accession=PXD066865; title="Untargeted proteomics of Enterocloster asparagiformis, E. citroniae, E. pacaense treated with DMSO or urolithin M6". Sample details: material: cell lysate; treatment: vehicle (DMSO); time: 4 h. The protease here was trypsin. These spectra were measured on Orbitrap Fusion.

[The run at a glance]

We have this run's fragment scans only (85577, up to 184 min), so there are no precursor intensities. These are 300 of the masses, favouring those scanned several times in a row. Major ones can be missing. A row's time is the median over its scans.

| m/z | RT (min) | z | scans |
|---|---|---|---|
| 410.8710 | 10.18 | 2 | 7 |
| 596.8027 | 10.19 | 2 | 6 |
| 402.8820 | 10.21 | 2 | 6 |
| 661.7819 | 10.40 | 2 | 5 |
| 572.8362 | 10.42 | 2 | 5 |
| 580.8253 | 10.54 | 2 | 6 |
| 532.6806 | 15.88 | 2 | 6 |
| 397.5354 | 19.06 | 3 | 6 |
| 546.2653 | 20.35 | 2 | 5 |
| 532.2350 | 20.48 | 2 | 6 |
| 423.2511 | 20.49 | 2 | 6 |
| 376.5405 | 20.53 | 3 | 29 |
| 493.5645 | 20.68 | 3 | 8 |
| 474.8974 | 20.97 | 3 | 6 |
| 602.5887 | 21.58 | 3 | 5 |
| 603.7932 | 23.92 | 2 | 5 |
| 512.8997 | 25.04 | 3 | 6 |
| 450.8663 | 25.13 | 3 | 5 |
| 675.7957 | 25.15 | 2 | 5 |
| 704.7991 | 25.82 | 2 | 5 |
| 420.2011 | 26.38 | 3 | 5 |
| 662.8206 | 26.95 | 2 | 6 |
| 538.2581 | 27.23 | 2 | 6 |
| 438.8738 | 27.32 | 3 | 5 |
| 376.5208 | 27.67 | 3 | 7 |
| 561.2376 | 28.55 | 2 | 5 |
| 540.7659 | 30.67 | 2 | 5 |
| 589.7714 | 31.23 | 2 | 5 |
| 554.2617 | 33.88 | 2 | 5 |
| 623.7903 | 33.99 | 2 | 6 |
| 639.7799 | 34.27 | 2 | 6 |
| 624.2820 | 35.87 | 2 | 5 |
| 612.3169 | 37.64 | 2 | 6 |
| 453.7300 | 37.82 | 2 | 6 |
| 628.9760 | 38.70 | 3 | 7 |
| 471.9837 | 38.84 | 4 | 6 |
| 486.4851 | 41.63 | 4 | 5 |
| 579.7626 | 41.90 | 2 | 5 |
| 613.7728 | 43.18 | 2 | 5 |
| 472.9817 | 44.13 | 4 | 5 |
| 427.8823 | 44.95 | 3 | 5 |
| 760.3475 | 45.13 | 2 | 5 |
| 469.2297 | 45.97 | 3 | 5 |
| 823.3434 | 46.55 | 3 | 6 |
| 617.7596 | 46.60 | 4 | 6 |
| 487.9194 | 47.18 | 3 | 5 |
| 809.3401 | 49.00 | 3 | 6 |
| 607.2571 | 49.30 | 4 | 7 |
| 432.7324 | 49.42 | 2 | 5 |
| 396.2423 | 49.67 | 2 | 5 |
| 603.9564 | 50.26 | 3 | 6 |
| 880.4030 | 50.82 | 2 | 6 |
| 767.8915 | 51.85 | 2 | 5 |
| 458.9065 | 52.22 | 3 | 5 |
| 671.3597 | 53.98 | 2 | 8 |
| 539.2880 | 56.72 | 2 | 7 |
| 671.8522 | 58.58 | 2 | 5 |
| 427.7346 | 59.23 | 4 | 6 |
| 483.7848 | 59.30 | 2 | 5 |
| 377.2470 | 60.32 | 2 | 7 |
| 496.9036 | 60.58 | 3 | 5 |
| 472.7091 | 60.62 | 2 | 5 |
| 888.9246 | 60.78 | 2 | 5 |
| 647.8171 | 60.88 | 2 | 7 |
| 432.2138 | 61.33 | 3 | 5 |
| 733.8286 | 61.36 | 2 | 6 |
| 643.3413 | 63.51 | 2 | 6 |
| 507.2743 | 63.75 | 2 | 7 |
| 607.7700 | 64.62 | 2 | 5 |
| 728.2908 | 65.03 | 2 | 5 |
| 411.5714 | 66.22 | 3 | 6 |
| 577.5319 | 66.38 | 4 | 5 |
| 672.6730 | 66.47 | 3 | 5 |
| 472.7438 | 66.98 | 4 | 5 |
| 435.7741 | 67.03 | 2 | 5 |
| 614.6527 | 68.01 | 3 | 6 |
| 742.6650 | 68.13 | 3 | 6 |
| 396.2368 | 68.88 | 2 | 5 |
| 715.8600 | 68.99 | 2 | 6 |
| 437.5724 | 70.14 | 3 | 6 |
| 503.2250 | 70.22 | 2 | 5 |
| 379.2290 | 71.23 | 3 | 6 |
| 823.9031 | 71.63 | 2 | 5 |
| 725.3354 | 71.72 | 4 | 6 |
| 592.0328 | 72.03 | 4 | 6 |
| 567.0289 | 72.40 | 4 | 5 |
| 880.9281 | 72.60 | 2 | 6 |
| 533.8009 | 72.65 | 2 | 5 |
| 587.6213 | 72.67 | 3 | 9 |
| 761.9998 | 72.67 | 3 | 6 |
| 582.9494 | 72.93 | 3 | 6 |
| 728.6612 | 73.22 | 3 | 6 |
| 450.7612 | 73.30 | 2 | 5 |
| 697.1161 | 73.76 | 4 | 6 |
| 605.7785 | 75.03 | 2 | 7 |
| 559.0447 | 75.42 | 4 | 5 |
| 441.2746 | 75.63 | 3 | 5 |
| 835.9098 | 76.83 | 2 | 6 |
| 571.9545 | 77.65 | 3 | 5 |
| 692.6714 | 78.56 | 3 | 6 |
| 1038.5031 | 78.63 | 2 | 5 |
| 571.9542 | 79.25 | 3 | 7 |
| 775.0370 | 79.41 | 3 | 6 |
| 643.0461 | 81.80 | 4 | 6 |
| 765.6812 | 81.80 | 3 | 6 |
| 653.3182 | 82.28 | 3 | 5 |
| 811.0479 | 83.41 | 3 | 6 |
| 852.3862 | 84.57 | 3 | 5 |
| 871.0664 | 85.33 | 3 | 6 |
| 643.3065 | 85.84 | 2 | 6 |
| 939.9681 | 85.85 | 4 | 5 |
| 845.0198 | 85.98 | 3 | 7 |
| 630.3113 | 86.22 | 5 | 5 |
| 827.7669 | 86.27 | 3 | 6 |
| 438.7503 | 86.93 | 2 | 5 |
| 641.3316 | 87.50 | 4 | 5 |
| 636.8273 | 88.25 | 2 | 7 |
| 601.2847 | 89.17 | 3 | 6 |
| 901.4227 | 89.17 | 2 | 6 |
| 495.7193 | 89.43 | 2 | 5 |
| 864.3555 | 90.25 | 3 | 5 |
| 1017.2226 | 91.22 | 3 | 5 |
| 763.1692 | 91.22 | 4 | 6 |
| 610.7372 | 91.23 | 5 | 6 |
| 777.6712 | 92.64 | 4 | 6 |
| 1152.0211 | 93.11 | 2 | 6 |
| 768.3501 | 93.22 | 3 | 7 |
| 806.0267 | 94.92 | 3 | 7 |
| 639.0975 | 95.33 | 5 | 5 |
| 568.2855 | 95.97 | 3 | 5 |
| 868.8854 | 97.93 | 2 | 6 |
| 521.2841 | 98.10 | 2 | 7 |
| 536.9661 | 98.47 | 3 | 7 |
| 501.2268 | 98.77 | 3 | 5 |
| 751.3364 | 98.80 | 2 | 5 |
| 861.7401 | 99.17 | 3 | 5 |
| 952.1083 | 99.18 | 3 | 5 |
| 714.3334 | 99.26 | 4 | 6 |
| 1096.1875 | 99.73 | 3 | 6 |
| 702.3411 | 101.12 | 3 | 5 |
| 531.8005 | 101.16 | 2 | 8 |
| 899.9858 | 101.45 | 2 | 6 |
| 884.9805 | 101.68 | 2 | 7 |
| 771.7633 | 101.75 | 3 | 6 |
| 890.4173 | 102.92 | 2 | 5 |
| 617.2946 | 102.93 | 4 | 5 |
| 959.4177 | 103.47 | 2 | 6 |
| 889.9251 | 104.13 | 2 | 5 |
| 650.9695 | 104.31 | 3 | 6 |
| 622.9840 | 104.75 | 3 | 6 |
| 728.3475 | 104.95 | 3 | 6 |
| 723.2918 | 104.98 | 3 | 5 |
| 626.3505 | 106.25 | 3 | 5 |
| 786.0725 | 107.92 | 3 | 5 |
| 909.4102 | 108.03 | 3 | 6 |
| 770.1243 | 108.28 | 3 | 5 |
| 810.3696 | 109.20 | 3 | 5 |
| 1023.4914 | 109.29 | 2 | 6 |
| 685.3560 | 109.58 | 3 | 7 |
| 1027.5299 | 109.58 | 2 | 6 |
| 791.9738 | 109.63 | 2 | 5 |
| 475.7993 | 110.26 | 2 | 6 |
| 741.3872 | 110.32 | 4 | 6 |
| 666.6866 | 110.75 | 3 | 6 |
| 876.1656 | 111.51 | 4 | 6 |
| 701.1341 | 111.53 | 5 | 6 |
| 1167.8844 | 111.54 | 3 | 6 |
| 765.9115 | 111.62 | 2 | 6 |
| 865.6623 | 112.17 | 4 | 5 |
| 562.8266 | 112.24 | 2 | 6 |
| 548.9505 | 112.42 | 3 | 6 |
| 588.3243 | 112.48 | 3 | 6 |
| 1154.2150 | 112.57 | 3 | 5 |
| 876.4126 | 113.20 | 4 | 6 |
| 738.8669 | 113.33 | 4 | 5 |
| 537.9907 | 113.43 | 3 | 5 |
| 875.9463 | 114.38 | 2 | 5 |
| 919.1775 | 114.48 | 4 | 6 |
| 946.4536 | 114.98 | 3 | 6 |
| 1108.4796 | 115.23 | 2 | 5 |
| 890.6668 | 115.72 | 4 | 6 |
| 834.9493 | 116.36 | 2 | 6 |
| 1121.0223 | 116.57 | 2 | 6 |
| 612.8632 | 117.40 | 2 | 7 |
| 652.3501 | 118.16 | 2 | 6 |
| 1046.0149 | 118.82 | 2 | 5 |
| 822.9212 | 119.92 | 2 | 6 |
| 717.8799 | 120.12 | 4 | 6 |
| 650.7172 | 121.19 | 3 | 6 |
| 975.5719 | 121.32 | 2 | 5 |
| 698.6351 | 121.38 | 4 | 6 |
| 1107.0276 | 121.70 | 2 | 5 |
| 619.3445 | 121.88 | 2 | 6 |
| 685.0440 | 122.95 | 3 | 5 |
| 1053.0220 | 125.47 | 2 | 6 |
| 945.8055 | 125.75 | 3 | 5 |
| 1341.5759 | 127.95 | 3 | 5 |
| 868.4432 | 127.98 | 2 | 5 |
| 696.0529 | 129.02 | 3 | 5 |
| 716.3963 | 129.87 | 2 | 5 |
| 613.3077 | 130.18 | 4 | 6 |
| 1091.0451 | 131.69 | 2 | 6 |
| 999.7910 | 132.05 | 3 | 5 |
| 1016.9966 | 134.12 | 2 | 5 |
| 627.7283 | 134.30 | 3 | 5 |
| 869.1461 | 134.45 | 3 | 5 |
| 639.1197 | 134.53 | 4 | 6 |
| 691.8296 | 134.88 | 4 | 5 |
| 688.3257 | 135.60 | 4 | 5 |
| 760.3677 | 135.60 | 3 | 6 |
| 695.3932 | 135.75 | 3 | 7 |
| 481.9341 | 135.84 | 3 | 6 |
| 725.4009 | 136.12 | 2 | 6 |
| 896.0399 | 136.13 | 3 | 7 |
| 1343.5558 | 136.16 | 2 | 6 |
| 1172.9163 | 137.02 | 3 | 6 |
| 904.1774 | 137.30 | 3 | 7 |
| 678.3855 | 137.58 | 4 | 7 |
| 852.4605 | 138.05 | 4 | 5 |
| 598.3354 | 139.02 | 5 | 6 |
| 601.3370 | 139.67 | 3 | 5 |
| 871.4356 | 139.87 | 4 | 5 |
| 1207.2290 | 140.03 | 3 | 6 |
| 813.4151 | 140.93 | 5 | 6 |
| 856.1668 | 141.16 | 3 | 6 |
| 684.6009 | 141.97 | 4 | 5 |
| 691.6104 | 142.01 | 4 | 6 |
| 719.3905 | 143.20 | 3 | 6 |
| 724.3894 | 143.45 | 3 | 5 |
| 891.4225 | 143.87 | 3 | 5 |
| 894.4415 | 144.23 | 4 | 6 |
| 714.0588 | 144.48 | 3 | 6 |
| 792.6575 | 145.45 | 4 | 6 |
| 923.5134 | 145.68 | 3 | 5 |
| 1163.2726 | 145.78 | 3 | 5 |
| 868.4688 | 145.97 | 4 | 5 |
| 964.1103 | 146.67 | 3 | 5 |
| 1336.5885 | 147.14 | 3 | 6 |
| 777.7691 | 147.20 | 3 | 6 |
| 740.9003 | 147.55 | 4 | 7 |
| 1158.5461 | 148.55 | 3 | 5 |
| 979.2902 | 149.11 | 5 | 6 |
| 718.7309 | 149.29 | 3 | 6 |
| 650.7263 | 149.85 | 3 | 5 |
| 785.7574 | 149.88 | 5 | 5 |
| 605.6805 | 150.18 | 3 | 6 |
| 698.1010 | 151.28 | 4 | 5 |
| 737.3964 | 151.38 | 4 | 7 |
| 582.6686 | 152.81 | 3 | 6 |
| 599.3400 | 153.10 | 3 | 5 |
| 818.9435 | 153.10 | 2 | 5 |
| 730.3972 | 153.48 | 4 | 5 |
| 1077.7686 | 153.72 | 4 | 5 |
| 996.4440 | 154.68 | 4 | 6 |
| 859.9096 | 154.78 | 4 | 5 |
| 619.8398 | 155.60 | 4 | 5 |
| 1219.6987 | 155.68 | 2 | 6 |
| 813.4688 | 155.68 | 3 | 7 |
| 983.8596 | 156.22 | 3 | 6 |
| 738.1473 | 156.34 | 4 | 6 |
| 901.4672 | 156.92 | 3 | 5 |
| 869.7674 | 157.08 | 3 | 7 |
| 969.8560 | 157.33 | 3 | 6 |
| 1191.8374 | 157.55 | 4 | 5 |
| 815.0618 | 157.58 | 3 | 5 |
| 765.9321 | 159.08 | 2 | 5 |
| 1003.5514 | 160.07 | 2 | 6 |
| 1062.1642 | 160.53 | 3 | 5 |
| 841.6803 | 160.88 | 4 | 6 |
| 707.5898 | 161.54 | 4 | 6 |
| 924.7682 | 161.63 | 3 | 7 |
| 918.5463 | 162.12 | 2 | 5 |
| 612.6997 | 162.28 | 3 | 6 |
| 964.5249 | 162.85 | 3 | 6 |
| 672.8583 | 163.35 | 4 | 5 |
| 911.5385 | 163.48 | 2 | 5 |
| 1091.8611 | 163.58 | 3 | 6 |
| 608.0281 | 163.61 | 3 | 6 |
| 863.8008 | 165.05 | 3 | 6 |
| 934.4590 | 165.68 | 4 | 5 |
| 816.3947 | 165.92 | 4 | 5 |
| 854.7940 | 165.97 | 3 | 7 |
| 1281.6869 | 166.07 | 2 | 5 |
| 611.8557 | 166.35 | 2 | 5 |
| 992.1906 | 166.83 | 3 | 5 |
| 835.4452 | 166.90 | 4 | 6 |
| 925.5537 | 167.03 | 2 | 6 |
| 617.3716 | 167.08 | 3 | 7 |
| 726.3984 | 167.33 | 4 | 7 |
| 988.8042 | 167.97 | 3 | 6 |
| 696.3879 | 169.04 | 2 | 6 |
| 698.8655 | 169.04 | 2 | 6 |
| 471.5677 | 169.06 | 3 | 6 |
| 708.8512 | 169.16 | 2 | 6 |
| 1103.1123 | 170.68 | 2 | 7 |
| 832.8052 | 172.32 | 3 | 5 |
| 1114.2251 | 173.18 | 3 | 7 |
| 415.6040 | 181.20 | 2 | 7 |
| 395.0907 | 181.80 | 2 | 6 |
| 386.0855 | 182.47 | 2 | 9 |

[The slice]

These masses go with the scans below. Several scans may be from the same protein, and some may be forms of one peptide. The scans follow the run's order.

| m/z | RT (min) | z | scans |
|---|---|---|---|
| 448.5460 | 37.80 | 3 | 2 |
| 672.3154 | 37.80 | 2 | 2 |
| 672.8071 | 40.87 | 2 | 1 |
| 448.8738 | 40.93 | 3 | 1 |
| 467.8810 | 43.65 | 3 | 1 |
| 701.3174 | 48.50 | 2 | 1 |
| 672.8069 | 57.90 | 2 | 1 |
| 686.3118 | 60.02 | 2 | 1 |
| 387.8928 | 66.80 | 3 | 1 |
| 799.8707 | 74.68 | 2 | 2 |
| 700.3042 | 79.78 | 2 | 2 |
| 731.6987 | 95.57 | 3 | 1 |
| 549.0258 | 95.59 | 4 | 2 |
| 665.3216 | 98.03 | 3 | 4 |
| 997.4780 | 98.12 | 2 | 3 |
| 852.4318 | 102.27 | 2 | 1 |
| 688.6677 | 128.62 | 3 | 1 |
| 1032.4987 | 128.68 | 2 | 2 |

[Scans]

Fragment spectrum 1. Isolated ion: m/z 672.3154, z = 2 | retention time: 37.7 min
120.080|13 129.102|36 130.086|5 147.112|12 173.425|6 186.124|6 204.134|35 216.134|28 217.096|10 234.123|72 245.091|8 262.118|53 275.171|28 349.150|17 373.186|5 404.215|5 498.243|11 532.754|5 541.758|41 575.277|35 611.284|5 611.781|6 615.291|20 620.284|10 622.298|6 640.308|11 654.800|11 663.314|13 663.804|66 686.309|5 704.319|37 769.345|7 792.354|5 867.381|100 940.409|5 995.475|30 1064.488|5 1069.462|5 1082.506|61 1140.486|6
Peptide: NFSKYEGNEAGK - secure, 99%
Peaks accounted for: 120.080 (Imm-F) | 129.102 (y1-H2O) | 130.086 (y1-NH3) | 147.112 (y1) | 186.124 (y2-H2O) | 204.134 (y2) | 216.134 (internal-SK) | 234.123 (a2) | 245.091 (b2-NH3) | 262.118 (b2) | 275.171 (y3) | 349.150 (b3) | 404.215 (y4) | 498.243 (y9²⁺) | 532.754 (y10-H2O²⁺) | 541.758 (y10²⁺) | 575.277 (y6) | 615.291 (y11²⁺) | 622.298 (b5-H2O) | 640.308 (b5) | 663.314 (parent-H2O²⁺) | 663.804 (parent-NH3²⁺) | 686.309 (y7-H2O) | 704.319 (y7) | 769.345 (b6) | 867.381 (y8) | 940.409 (b8) | 995.475 (y9) | 1064.488 (y10-H2O) | 1069.462 (b9) | 1082.506 (y10) | 1140.486 (b10)

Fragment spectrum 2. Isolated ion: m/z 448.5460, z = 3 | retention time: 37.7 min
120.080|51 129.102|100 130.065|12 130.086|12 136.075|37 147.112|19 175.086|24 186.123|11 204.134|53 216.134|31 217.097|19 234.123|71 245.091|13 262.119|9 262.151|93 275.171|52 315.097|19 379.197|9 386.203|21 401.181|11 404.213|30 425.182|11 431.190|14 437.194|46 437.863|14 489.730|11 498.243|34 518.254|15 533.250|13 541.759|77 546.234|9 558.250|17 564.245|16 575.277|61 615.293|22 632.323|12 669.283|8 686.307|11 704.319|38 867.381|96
Same neutral mass as scan 1, at another charge and at about the same time. The peaks in common include scan 1's y3, y4, y6, y7, y8, y9²⁺, y10²⁺ and y11²⁺.
Peptide: NFSKYEGNEAGK - secure, 99%
Peaks accounted for: 120.080 (Imm-F) | 129.102 (y1-H2O) | 130.086 (y1-NH3) | 136.075 (Imm-Y) | 147.112 (y1) | 186.123 (y2-H2O) | 204.134 (y2) | 216.134 (internal-SK) | 234.123 (a2) | 245.091 (b2-NH3) | 262.119 (b2) | 275.171 (y3) | 379.197 (internal-SKY) | 386.203 (y4-H2O) | 404.213 (y4) | 489.730 (y9-NH3²⁺) | 498.243 (y9²⁺) | 518.254 (y5) | 533.250 (y10-NH3²⁺) | 541.759 (y10²⁺) | 558.250 (y6-NH3) | 575.277 (y6) | 615.293 (y11²⁺) | 686.307 (y7-H2O) | 704.319 (y7) | 867.381 (y8)

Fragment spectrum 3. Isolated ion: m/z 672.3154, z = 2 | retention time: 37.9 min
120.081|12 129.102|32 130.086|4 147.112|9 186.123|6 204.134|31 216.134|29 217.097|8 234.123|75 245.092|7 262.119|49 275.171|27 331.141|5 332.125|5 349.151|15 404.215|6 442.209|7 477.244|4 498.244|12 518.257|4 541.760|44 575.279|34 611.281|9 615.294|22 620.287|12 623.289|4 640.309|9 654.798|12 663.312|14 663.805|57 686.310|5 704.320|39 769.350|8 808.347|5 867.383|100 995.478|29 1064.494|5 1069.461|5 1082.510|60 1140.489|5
The same precursor as scan 1 and at about the same time. The peaks in common include scan 1's y6, y7, y8, y9, y9²⁺, y10, y10²⁺ and y11²⁺.
Peptide: NFSKYEGNEAGK - secure, 99%
Peaks accounted for: 120.081 (Imm-F) | 129.102 (y1-H2O) | 130.086 (y1-NH3) | 147.112 (y1) | 186.123 (y2-H2O) | 204.134 (y2) | 216.134 (internal-SK) | 234.123 (a2) | 245.092 (b2-NH3) | 262.119 (b2) | 275.171 (y3) | 331.141 (b3-H2O) | 332.125 (b3-NH3) | 349.151 (b3) | 404.215 (y4) | 477.244 (b4) | 498.244 (y9²⁺) | 518.257 (y5) | 541.760 (y10²⁺) | 575.279 (y6) | 615.294 (y11²⁺) | 623.289 (b5-NH3) | 640.309 (b5) | 663.312 (parent-H2O²⁺) | 663.805 (parent-NH3²⁺) | 686.310 (y7-H2O) | 704.320 (y7) | 769.350 (b6) | 867.383 (y8) | 995.478 (y9) | 1064.494 (y10-H2O) | 1069.461 (b9) | 1082.510 (y10) | 1140.489 (b10)

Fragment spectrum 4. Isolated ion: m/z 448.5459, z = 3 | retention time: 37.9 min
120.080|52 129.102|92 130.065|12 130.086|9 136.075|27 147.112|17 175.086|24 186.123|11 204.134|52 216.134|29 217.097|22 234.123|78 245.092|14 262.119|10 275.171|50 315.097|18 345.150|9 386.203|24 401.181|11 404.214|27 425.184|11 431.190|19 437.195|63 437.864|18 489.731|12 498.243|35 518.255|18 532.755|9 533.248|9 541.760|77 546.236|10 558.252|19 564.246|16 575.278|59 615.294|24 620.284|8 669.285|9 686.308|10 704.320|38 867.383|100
The same precursor as scan 2 and at about the same time. Recurring here: that scan's y4, y5, y6, y7, y8, y9²⁺, y10²⁺ and y11²⁺.
Peptide: NFSKYEGNEAGK - secure, 99%
Peaks accounted for: 120.080 (Imm-F) | 129.102 (y1-H2O) | 130.086 (y1-NH3) | 136.075 (Imm-Y) | 147.112 (y1) | 186.123 (y2-H2O) | 204.134 (y2) | 216.134 (internal-SK) | 234.123 (a2) | 245.092 (b2-NH3) | 262.119 (b2) | 275.171 (y3) | 386.203 (y4-H2O) | 404.214 (y4) | 489.731 (y9-NH3²⁺) | 498.243 (y9²⁺) | 518.255 (y5) | 532.755 (y10-H2O²⁺) | 533.248 (y10-NH3²⁺) | 541.760 (y10²⁺) | 558.252 (y6-NH3) | 575.278 (y6) | 615.294 (y11²⁺) | 686.308 (y7-H2O) | 704.320 (y7) | 867.383 (y8)

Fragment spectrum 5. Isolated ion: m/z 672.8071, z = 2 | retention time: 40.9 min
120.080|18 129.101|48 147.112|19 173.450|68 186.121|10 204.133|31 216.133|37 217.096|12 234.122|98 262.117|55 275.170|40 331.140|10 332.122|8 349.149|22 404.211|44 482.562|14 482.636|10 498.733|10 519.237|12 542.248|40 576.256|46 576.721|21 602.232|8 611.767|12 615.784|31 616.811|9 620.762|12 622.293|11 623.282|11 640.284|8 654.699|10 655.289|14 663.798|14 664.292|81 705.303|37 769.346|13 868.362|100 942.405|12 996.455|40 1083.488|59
Compared with scan 1, the neutral mass is about 0.98 Da heavier. The peaks in common include scan 1's b2, b3, b6, y1, y2, y3 and y4. Shifted by that mass, divided by the ion's charge: scan 1's y6 to 576.256, y7 to 705.303, y8 to 868.362, y9 to 996.455, y9²⁺ to 498.733.
Peptide: NFSKYEGN(deam)EAGK - secure, 99%
Peaks accounted for: 120.080 (Imm-F) | 129.101 (y1-H2O) | 147.112 (y1) | 186.121 (y2-H2O) | 204.133 (y2) | 216.133 (internal-SK) | 234.122 (a2) | 262.117 (b2) | 275.170 (y3) | 331.140 (b3-H2O) | 332.122 (b3-NH3) | 349.149 (b3) | 404.211 (y4) | 498.733 (y9²⁺) | 519.237 (y5) | 542.248 (y10²⁺) | 576.256 (y6) | 615.784 (y11²⁺) | 622.293 (b5-H2O) | 623.282 (b5-NH3) | 663.798 (parent-H2O²⁺) | 664.292 (parent-NH3²⁺) | 705.303 (y7) | 769.346 (b6) | 868.362 (y8) | 996.455 (y9) | 1083.488 (y10)

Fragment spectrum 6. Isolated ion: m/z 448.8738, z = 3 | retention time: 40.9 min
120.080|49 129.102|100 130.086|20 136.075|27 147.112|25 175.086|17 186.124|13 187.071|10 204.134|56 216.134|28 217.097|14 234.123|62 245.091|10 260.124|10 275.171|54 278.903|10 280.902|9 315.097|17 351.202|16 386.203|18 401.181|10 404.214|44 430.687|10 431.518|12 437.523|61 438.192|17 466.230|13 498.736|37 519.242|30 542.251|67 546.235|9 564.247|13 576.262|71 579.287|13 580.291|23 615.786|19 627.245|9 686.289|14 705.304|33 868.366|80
Same neutral mass as scan 5, in a different charge state and at about the same time. Shared peaks include scan 5's y4, y5, y6, y7, y8, y9²⁺, y10²⁺ and y11²⁺.
Peptide: NFSKYEGN(deam)EAGK - secure, 99%
Peaks accounted for: 120.080 (Imm-F) | 129.102 (y1-H2O) | 130.086 (y1-NH3) | 136.075 (Imm-Y) | 147.112 (y1) | 186.124 (y2-H2O) | 187.071 (internal-EG) | 204.134 (y2) | 216.134 (internal-SK) | 234.123 (a2) | 245.091 (b2-NH3) | 260.124 (y5²⁺) | 275.171 (y3) | 386.203 (y4-H2O) | 404.214 (y4) | 498.736 (y9²⁺) | 519.242 (y5) | 542.251 (y10²⁺) | 576.262 (y6) | 615.786 (y11²⁺) | 705.304 (y7) | 868.366 (y8)

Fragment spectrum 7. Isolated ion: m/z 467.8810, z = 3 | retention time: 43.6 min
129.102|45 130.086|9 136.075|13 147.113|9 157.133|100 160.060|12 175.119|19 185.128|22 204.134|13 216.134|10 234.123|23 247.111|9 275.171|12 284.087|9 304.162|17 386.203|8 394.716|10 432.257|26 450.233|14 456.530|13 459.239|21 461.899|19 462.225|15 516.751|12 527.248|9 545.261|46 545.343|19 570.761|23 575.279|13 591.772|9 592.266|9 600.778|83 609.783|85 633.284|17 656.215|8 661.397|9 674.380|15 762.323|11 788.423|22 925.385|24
Peptide: unassigned

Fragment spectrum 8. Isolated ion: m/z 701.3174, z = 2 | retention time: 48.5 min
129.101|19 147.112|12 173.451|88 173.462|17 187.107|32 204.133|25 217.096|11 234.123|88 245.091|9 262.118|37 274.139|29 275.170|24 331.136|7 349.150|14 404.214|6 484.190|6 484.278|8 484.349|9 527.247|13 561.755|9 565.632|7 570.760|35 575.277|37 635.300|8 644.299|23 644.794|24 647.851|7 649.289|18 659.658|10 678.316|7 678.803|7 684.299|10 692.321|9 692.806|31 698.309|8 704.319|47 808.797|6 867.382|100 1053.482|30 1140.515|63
Relative to scan 1, this peptide measures about 58.00 Da heavier. Recurring here: scan 1's b3, y1, y2, y3, y4, y6, y7 and y8. Shifted by that mass, divided by the ion's charge: scan 1's b5 to 698.309, y9 to 1053.482, y9²⁺ to 527.247, y10 to 1140.515, y10²⁺ to 570.760.
Peptide: NFSK(cm)YEGNEAGK - favoured, 75%
Peaks accounted for: 129.101 (y1-H2O) | 147.112 (y1) | 187.107 (y2-NH3) | 204.133 (y2) | 234.123 (a2) | 245.091 (b2-NH3) | 262.118 (b2) | 274.139 (internal-SK(cm)) | 275.170 (y3) | 331.136 (b3-H2O) | 349.150 (b3) | 404.214 (y4) | 527.247 (y9²⁺) | 561.755 (y10-H2O²⁺) | 570.760 (y10²⁺) | 575.277 (y6) | 644.299 (y11²⁺) | 692.806 (parent-NH3²⁺) | 698.309 (b5) | 704.319 (y7) | 867.382 (y8) | 1053.482 (y9) | 1140.515 (y10)

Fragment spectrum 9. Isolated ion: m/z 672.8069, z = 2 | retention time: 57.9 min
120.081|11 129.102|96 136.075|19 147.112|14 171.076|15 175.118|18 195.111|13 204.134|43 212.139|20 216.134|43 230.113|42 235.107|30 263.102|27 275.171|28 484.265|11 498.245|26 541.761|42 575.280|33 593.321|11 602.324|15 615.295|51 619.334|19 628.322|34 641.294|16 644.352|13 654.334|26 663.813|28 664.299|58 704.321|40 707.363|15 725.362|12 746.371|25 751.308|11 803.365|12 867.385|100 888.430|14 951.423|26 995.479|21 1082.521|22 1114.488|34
Same neutral mass as scan 6, in a different charge state, but 17 min later. A modification may sit on another residue here, which would move the fragments between the two sites. The peaks in common include that scan's y1, y2 and y3.
Peptide: N(deam)FSKYEGNEAGK - secure, 99%
Peaks accounted for: 120.081 (Imm-F) | 129.102 (y1-H2O) | 136.075 (Imm-Y) | 147.112 (y1) | 204.134 (y2) | 216.134 (internal-SK) | 235.107 (a2) | 263.102 (b2) | 275.171 (y3) | 498.245 (y9²⁺) | 541.761 (y10²⁺) | 575.280 (y6) | 615.295 (y11²⁺) | 641.294 (b5) | 663.813 (parent-H2O²⁺) | 664.299 (parent-NH3²⁺) | 704.321 (y7) | 867.385 (y8) | 995.479 (y9) | 1082.521 (y10)

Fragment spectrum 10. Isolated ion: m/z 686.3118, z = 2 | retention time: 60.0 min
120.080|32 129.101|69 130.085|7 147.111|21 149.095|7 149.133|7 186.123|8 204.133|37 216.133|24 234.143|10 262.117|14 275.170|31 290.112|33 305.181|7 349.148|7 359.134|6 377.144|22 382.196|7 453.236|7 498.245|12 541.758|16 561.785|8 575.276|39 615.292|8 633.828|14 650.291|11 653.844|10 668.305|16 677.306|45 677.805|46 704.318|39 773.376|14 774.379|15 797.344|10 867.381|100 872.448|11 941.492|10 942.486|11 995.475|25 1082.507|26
Relative to scan 1, the neutral mass is about 27.99 Da heavier. The peaks in common include that scan's y6, y7, y8, y9, y9²⁺, y10, y10²⁺ and y11²⁺. Moved by the same mass: scan 1's b2 to 290.112, b3 to 377.144, b5 to 668.305, b6 to 797.344.
Peptide: (fo)-NFSKYEGNEAGK - probable, 90%
Peaks accounted for: 120.080 (Imm-F) | 129.101 (y1-H2O) | 130.085 (y1-NH3) | 147.111 (y1) | 186.123 (y2-H2O) | 204.133 (y2) | 216.133 (internal-SK) | 262.117 (a2) | 275.170 (y3) | 290.112 (b2) | 349.148 (a3) | 359.134 (b3-H2O) | 377.144 (b3) | 498.245 (y9²⁺) | 541.758 (y10²⁺) | 575.276 (y6) | 615.292 (y11²⁺) | 650.291 (b5-H2O) | 668.305 (b5) | 677.306 (parent-H2O²⁺) | 677.805 (parent-H2O²⁺ 13C) | 704.318 (y7) | 797.344 (b6) | 867.381 (y8) | 995.475 (y9) | 1082.507 (y10)

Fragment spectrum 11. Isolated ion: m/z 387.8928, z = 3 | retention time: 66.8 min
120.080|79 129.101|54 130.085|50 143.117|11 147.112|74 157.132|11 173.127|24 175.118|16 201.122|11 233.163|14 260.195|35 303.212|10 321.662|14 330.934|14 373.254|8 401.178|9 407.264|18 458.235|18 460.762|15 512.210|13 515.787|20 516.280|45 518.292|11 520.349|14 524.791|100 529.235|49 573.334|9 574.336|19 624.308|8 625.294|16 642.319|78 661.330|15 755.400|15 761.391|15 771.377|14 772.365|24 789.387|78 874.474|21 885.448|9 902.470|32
Peptide: IQREDIFIK - secure, 99%
Peaks accounted for: 120.080 (Imm-F) | 129.101 (y1-H2O) | 130.085 (y1-NH3) | 147.112 (y1) | 260.195 (y2) | 321.662 (b5²⁺) | 401.178 (internal-RED) | 407.264 (y3) | 460.762 (y7²⁺) | 515.787 (y8-H2O²⁺) | 516.280 (y8-NH3²⁺) | 520.349 (y4) | 524.791 (y8²⁺) | 529.235 (internal-QRED) | 624.308 (b5-H2O) | 625.294 (b5-NH3) | 642.319 (b5) | 755.400 (b6) | 874.474 (a7) | 885.448 (b7-NH3) | 902.470 (b7)

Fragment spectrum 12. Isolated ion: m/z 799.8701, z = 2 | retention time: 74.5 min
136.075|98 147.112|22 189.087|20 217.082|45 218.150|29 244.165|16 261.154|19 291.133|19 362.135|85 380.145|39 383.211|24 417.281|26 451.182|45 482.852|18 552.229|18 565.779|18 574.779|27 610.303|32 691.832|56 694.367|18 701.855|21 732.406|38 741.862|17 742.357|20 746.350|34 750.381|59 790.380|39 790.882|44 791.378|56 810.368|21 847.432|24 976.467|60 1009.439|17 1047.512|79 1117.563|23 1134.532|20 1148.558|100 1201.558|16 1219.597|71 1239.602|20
Peptide: DTYATAEDWEAKAK - secure, 99%
Peaks accounted for: 136.075 (Imm-Y) | 147.112 (y1) | 189.087 (a2) | 217.082 (b2) | 218.150 (y2) | 362.135 (b3-H2O) | 380.145 (b3) | 417.281 (y4) | 451.182 (b4) | 552.229 (b5) | 565.779 (y10-H2O²⁺) | 574.779 (y10²⁺) | 610.303 (y11²⁺) | 691.832 (y12²⁺) | 732.406 (y6) | 742.357 (y13²⁺) | 847.432 (y7) | 976.467 (y8) | 1047.512 (y9) | 1148.558 (y10) | 1219.597 (y11)

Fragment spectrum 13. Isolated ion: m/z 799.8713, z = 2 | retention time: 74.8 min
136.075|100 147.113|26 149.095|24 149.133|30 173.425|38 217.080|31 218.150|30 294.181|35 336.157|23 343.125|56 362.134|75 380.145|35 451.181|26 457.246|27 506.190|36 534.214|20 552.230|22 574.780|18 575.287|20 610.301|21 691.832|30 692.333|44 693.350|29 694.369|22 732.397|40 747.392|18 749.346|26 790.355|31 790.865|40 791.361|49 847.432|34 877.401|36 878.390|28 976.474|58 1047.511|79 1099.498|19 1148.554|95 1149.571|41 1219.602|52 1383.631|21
The same precursor as scan 12 and at about the same time. Recurring here: that scan's y7, y8, y9, y10, y10²⁺, y11, y11²⁺ and y12²⁺.
Peptide: DTYATAEDWEAKAK - secure, 99%
Peaks accounted for: 136.075 (Imm-Y) | 147.113 (y1) | 217.080 (b2) | 218.150 (y2) | 336.157 (internal-TYA) | 362.134 (b3-H2O) | 380.145 (b3) | 451.181 (b4) | 534.214 (b5-H2O) | 552.230 (b5) | 574.780 (y10²⁺) | 575.287 (y10²⁺ 13C) | 610.301 (y11²⁺) | 691.832 (y12²⁺) | 692.333 (y12²⁺ 13C) | 732.397 (y6) | 790.865 (parent-H2O²⁺) | 791.361 (parent-NH3²⁺) | 847.432 (y7) | 976.474 (y8) | 1047.511 (y9) | 1148.554 (y10) | 1219.602 (y11)

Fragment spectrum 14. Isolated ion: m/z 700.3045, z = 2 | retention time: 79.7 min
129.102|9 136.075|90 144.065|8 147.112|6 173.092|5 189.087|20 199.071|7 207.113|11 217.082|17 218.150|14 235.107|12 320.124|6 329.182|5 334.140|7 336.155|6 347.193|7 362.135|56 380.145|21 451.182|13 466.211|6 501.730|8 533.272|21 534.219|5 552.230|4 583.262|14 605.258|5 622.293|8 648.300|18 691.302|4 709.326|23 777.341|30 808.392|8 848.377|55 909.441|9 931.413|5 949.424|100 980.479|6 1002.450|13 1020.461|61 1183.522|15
Compared with scan 12, this peptide measures about 199.13 Da lighter. Shared peaks include scan 12's b2, b3, b4, b5, y1 and y2. Moved by the same mass: scan 12's y6 to 533.272 (y4 here), y7 to 648.300 (y5 here), y8 to 777.341 (y6 here), y9 to 848.377 (y7 here), y10 to 949.424 (y8 here).
Peptide: DTYATAEDWEAK - secure, 99%
Peaks accounted for: 129.102 (y1-H2O) | 136.075 (Imm-Y) | 147.112 (y1) | 173.092 (internal-AT) | 189.087 (a2) | 199.071 (b2-H2O) | 207.113 (internal-YA-CO) | 217.082 (b2) | 218.150 (y2) | 235.107 (internal-YA) | 329.182 (y3-H2O) | 336.155 (internal-TYA) | 347.193 (y3) | 362.135 (b3-H2O) | 380.145 (b3) | 451.182 (b4) | 466.211 (y8-H2O²⁺) | 501.730 (y9-H2O²⁺) | 533.272 (y4) | 534.219 (b5-H2O) | 552.230 (b5) | 583.262 (y10-H2O²⁺) | 605.258 (b6-H2O) | 648.300 (y5) | 691.302 (parent-H2O²⁺) | 777.341 (y6) | 848.377 (y7) | 931.413 (y8-H2O) | 949.424 (y8) | 1002.450 (y9-H2O) | 1020.461 (y9) | 1183.522 (y10)
Probably co-isolated: IYKGDIATQEATVSGNFER/3 at m/z 700.35, with 622.293 (y5) | 709.326 (y6) | 808.392 (y7) | 909.441 (y8) | 980.479 (y9)

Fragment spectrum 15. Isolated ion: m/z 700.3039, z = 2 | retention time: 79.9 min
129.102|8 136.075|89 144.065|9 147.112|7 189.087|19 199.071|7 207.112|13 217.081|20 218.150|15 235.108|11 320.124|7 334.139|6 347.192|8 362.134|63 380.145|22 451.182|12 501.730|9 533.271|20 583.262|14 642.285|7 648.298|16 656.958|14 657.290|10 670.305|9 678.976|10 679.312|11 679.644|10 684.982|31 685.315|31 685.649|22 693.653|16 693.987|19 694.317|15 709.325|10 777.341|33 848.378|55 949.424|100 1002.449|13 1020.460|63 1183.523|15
The same precursor as scan 14 and at about the same time. Shared peaks include that scan's y3, y4, y5, y6, y7, y8, y9 and y10.
Peptide: DTYATAEDWEAK - secure, 99%
Peaks accounted for: 129.102 (y1-H2O) | 136.075 (Imm-Y) | 147.112 (y1) | 189.087 (a2) | 199.071 (b2-H2O) | 207.112 (internal-YA-CO) | 217.081 (b2) | 218.150 (y2) | 235.108 (internal-YA) | 347.192 (y3) | 362.134 (b3-H2O) | 380.145 (b3) | 451.182 (b4) | 501.730 (y9-H2O²⁺) | 533.271 (y4) | 583.262 (y10-H2O²⁺) | 648.298 (y5) | 777.341 (y6) | 848.378 (y7) | 949.424 (y8) | 1002.449 (y9-H2O) | 1020.460 (y9) | 1183.523 (y10)

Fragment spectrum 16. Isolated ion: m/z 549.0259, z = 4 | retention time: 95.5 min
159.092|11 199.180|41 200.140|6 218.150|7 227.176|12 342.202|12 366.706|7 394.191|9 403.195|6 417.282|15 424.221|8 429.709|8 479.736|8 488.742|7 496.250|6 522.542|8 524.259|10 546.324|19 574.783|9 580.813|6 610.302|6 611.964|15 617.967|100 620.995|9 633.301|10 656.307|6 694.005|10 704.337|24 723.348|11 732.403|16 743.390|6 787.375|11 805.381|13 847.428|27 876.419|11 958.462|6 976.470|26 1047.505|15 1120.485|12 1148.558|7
Compared with scan 13, this peptide measures about 594.35 Da heavier. Recurring here: scan 13's y2, y6, y7, y8, y9, y10, y10²⁺ and y11²⁺.
Peptide: ILDPRDTYATAEDWEAKAK - secure, 99%
Peaks accounted for: 159.092 (Imm-W) | 199.180 (a2) | 200.140 (y2-H2O) | 218.150 (y2) | 227.176 (b2) | 342.202 (b3) | 366.706 (y6²⁺) | 417.282 (y4) | 424.221 (y7²⁺) | 479.736 (y8-H2O²⁺) | 488.742 (y8²⁺) | 524.259 (y9²⁺) | 546.324 (y5) | 574.783 (y10²⁺) | 610.302 (y11²⁺) | 617.967 (y16³⁺) | 633.301 (internal-PRDTY) | 656.307 (y17³⁺) | 694.005 (y18³⁺) | 704.337 (internal-PRDTYA) | 732.403 (y6) | 847.428 (y7) | 958.462 (y8-H2O) | 976.470 (y8) | 1047.505 (y9) | 1148.558 (y10)

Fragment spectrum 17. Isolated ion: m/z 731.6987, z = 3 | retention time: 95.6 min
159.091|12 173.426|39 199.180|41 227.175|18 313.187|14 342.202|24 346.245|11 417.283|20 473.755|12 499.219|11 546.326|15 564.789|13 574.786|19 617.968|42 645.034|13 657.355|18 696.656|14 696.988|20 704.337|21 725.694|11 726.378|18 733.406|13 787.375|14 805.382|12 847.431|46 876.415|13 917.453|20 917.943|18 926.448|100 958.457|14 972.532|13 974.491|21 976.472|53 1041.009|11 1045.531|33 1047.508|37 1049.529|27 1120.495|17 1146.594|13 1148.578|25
The same neutral mass as scan 16, at another charge and at about the same time. The peaks in common include scan 16's b3, y4, y5, y7, y8, y9, y10²⁺ and y16³⁺.
Peptide: ILDPRDTYATAEDWEAKAK - secure, 99%
Peaks accounted for: 159.091 (Imm-W) | 199.180 (a2) | 227.175 (b2) | 342.202 (b3) | 346.245 (y3) | 417.283 (y4) | 546.326 (y5) | 564.789 (b10-H2O²⁺) | 574.786 (y10²⁺) | 617.968 (y16³⁺) | 704.337 (internal-PRDTYA) | 725.694 (parent-H2O³⁺) | 847.431 (y7) | 917.453 (y16-H2O²⁺) | 917.943 (y16-NH3²⁺) | 926.448 (y16²⁺) | 958.457 (y8-H2O) | 974.491 (b8) | 976.472 (y8) | 1045.531 (b9) | 1047.508 (y9)

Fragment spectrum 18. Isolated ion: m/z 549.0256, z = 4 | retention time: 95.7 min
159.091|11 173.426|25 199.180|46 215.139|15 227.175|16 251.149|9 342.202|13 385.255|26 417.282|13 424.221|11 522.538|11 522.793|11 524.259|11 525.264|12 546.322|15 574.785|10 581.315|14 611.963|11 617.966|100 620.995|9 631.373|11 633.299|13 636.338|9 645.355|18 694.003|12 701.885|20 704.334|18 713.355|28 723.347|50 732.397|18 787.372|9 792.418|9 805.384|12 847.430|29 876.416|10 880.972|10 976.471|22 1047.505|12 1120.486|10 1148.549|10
Same neutral mass as scan 17, in a different charge state and at about the same time. The peaks in common include scan 17's b3, y4, y5, y7, y8, y9, y10²⁺ and y16³⁺.
Peptide: ILDPRDTYATAEDWEAKAK - secure, 99%
Peaks accounted for: 159.091 (Imm-W) | 199.180 (a2) | 227.175 (b2) | 342.202 (b3) | 417.282 (y4) | 424.221 (y7²⁺) | 524.259 (y9²⁺) | 546.322 (y5) | 574.785 (y10²⁺) | 617.966 (y16³⁺) | 633.299 (internal-PRDTY) | 694.003 (y18³⁺) | 704.334 (internal-PRDTYA) | 732.397 (y6) | 847.430 (y7) | 976.471 (y8) | 1047.505 (y9) | 1148.549 (y10)

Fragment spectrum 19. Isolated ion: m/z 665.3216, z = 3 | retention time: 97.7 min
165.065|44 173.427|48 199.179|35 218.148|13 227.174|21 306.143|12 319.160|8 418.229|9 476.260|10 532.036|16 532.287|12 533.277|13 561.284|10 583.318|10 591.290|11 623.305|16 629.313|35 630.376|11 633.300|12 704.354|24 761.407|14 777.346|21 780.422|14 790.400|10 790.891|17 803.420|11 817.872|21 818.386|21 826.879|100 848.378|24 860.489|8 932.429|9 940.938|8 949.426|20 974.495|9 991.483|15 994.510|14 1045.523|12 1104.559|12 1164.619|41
Relative to scan 18, this peptide measures about 199.13 Da lighter. Recurring here: that scan's b2. Moved by the same mass: that scan's y4 to 218.148 (y2 here), y6 to 533.277 (y4 here), y8 to 777.346 (y6 here), y9 to 848.378 (y7 here), y10 to 949.426 (y8 here).
Peptide: ILDPRDTYATAEDWEAK - secure, 99%
Peaks accounted for: 199.179 (a2) | 218.148 (y2) | 227.174 (b2) | 533.277 (y4) | 633.300 (internal-PRDTY) | 777.346 (y6) | 817.872 (y14-H2O²⁺) | 826.879 (y14²⁺) | 848.378 (y7) | 932.429 (y16-NH3²⁺) | 940.938 (y16²⁺) | 949.426 (y8) | 974.495 (b8) | 1045.523 (b9)

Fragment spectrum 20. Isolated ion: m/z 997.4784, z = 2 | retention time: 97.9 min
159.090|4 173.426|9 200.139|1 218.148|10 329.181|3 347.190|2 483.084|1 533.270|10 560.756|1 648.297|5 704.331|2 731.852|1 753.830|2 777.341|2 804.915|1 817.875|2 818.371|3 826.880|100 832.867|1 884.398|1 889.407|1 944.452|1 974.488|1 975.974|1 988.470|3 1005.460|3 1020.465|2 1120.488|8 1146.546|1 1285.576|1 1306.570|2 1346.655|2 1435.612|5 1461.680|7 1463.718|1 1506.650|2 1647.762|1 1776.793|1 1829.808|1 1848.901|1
Same neutral mass as scan 19, at another charge and at about the same time. Shared peaks include that scan's b8, y2, y4, y6 and y14²⁺.
Peptide: ILDPRDTYATAEDWEAK - secure, 99%
Peaks accounted for: 159.090 (Imm-W) | 200.139 (y2-H2O) | 218.148 (y2) | 329.181 (y3-H2O) | 347.190 (y3) | 533.270 (y4) | 648.297 (y5) | 704.331 (internal-PRDTYA) | 777.341 (y6) | 817.875 (y14-H2O²⁺) | 818.371 (y14-NH3²⁺) | 826.880 (y14²⁺) | 884.398 (y15²⁺) | 974.488 (b8) | 988.470 (parent-H2O²⁺) | 1020.465 (y9) | 1346.655 (b12) | 1461.680 (b13) | 1647.762 (b14) | 1776.793 (b15)

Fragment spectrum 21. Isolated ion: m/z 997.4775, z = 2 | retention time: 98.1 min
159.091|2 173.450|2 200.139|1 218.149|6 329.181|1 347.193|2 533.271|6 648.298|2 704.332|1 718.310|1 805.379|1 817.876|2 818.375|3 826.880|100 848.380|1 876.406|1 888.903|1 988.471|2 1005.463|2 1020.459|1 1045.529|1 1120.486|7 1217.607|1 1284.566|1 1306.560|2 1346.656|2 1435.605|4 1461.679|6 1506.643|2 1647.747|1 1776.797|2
Same precursor as scan 20 and at about the same time. Shared peaks include scan 20's b14, b15, y2, y3, y4, y5, y9 and y14²⁺.
Peptide: ILDPRDTYATAEDWEAK - secure, 99%
Peaks accounted for: 159.091 (Imm-W) | 200.139 (y2-H2O) | 218.149 (y2) | 329.181 (y3-H2O) | 347.193 (y3) | 533.271 (y4) | 648.298 (y5) | 704.332 (internal-PRDTYA) | 817.876 (y14-H2O²⁺) | 818.375 (y14-NH3²⁺) | 826.880 (y14²⁺) | 848.380 (y7) | 888.903 (b15²⁺) | 988.471 (parent-H2O²⁺) | 1020.459 (y9) | 1045.529 (b9) | 1217.607 (b11) | 1284.566 (y11) | 1346.656 (b12) | 1461.679 (b13) | 1647.747 (b14) | 1776.797 (b15)

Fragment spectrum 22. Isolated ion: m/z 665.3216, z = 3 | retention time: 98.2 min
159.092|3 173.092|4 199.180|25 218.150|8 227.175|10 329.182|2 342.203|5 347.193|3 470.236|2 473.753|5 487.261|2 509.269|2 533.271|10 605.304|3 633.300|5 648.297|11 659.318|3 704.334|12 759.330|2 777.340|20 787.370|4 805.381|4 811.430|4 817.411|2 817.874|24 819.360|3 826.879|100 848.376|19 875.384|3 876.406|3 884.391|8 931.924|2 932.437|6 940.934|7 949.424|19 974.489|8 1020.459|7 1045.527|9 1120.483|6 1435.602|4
The same precursor as scan 19 and at about the same time. Recurring here: that scan's b9, y2, y4, y6, y7, y8, y14²⁺ and y16²⁺.
Peptide: ILDPRDTYATAEDWEAK - secure, 99%
Peaks accounted for: 159.092 (Imm-W) | 173.092 (internal-AT) | 199.180 (a2) | 218.150 (y2) | 227.175 (b2) | 329.182 (y3-H2O) | 342.203 (b3) | 347.193 (y3) | 470.236 (internal-PRDT) | 533.271 (y4) | 633.300 (internal-PRDTY) | 648.297 (y5) | 659.318 (parent-H2O³⁺) | 704.334 (internal-PRDTYA) | 759.330 (y6-H2O) | 777.340 (y6) | 811.430 (b7) | 817.874 (y14-H2O²⁺) | 826.879 (y14²⁺) | 848.376 (y7) | 875.384 (y15-H2O²⁺) | 884.391 (y15²⁺) | 931.924 (y16-H2O²⁺) | 940.934 (y16²⁺) | 949.424 (y8) | 974.489 (b8) | 1020.459 (y9) | 1045.527 (b9)

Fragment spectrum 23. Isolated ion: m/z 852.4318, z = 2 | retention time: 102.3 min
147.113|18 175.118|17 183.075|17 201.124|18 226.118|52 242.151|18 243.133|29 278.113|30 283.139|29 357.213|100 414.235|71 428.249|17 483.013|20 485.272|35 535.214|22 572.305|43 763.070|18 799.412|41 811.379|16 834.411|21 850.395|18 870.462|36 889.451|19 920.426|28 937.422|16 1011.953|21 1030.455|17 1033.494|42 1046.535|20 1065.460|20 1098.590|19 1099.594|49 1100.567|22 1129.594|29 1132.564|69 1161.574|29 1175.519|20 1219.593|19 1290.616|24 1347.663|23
Peptide: YEGNEAGKALVSAGPQL - probable, 90%
Peaks accounted for: 226.118 (internal-PQ) | 242.151 (y2-H2O) | 243.133 (y2-NH3) | 283.139 (internal-GPQ) | 357.213 (y3) | 414.235 (y4) | 485.272 (y5) | 572.305 (y6) | 1033.494 (b10) | 1132.564 (b11) | 1219.593 (b12) | 1347.663 (b14)

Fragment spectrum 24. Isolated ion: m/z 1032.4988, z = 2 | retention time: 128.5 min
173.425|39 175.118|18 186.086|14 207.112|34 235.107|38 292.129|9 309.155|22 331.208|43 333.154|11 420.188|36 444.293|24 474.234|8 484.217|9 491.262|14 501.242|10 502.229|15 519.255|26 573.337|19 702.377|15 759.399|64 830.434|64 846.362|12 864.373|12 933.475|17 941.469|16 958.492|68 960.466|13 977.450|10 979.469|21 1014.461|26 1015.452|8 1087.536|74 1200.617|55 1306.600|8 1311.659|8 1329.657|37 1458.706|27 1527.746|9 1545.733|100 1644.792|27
Peptide: SFGQVSEELEQAGEEIGVR - secure, 99%
Peaks accounted for: 175.118 (y1) | 186.086 (internal-GQ) | 207.112 (a2) | 235.107 (b2) | 292.129 (b3) | 331.208 (y3) | 333.154 (internal-FGQ) | 420.188 (b4) | 444.293 (y4) | 491.262 (a5) | 501.242 (b5-H2O) | 502.229 (b5-NH3) | 519.255 (b5) | 573.337 (y5) | 702.377 (y6) | 759.399 (y7) | 830.434 (y8) | 846.362 (b8-H2O) | 864.373 (b8) | 941.469 (y9-NH3) | 958.492 (y9) | 977.450 (b9) | 1087.536 (y10) | 1200.617 (y11) | 1311.659 (y12-H2O) | 1329.657 (y12) | 1458.706 (y13) | 1545.733 (y14) | 1644.792 (y15)

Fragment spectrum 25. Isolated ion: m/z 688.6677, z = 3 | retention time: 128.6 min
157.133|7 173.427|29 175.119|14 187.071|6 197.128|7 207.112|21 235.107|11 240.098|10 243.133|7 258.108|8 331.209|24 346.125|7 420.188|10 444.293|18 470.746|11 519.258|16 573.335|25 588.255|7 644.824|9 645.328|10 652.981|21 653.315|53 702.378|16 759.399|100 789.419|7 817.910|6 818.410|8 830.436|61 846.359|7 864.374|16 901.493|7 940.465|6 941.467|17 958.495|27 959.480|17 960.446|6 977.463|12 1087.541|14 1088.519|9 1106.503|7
The same neutral mass as scan 24, in a different charge state and at about the same time. The peaks in common include scan 24's y3, y4, y5, y6, y7, y8, y9 and y10.
Peptide: SFGQVSEELEQAGEEIGVR - secure, 99%
Peaks accounted for: 175.119 (y1) | 187.071 (internal-GE) | 207.112 (a2) | 235.107 (b2) | 240.098 (internal-EQ-H2O) | 243.133 (internal-EL) | 258.108 (internal-EQ) | 331.209 (y3) | 346.125 (internal-SEE) | 420.188 (b4) | 444.293 (y4) | 470.746 (y9-H2O²⁺) | 519.258 (b5) | 573.335 (y5) | 702.378 (y6) | 759.399 (y7) | 830.436 (y8) | 846.359 (b8-H2O) | 864.374 (b8) | 941.467 (y9-NH3) | 958.495 (y9) | 977.463 (b9) | 1087.541 (y10) | 1106.503 (b10)

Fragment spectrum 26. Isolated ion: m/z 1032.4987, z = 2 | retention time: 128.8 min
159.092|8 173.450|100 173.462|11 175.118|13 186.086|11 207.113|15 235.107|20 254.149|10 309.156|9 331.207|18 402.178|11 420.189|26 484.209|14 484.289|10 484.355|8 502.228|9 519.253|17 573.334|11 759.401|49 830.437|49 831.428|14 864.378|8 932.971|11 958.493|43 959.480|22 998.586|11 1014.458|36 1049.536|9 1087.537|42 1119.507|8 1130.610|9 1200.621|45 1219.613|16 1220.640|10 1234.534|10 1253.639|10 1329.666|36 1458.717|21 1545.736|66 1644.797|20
Same precursor as scan 24 and at about the same time. Shared peaks include that scan's y8, y9, y10, y11, y12, y13, y14 and y15.
Peptide: SFGQVSEELEQAGEEIGVR - secure, 99%
Peaks accounted for: 175.118 (y1) | 186.086 (internal-GQ) | 207.113 (a2) | 235.107 (b2) | 331.207 (y3) | 402.178 (b4-H2O) | 420.189 (b4) | 502.228 (b5-NH3) | 519.253 (b5) | 573.334 (y5) | 759.401 (y7) | 830.437 (y8) | 864.378 (b8) | 958.493 (y9) | 1087.537 (y10) | 1200.621 (y11) | 1329.666 (y12) | 1458.717 (y13) | 1545.736 (y14) | 1644.797 (y15)

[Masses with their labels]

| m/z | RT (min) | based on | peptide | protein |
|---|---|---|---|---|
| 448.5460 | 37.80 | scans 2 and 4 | NFSKYEGNEAGK | pckA |
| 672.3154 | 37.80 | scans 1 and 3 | NFSKYEGNEAGK | pckA |
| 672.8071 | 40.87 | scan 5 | NFSKYEGN(deam)EAGK | pckA |
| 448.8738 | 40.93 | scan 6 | NFSKYEGN(deam)EAGK | pckA |
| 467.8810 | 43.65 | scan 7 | no label | - |
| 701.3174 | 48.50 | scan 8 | NFSK(cm)YEGNEAGK (uncertain) | pckA, if the peptide is right |
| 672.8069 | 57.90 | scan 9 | N(deam)FSKYEGNEAGK | pckA |
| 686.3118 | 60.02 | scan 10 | (fo)-NFSKYEGNEAGK | pckA |
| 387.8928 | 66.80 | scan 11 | IQREDIFIK | UPF0237 protein WMQ36_23285 (A0ABV1DDQ2) |
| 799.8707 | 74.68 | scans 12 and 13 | DTYATAEDWEAKAK | pckA |
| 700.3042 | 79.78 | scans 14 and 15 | DTYATAEDWEAK | pckA |
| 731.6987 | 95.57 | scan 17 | ILDPRDTYATAEDWEAKAK | pckA |
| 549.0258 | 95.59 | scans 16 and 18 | ILDPRDTYATAEDWEAKAK | pckA |
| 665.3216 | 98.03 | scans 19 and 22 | ILDPRDTYATAEDWEAK | pckA |
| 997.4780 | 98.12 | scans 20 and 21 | ILDPRDTYATAEDWEAK | pckA |
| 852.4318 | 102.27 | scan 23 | YEGNEAGKALVSAGPQL | pckA |
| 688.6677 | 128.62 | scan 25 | SFGQVSEELEQAGEEIGVR | UPF0237 protein WMQ36_23285 (A0ABV1DDQ2) |
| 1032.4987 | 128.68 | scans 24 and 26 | SFGQVSEELEQAGEEIGVR | UPF0237 protein WMQ36_23285 (A0ABV1DDQ2) |

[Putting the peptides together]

- Scans 1, 2, 3, 4, 5, 6, 9, 10, 12, 13, 14, 15, 16, 17, 18, 19, 20, 21, 22 and 23: 6 peptides of Phosphoenolpyruvate carboxykinase (ATP) (pckA, C0D045, [Clostridium] asparagiforme). These scans cover residues 487-505 and 514-534 of its 534 residues. Scan 8 may belong here too.
- Scans 11, 24, 25 and 26: 2 peptides of UPF0237 protein WMQ36_23285 (WMQ36_23285, A0ABV1DDQ2, Enterocloster hominis). These scans cover residues 57-75 and 78-86 of its 90 residues.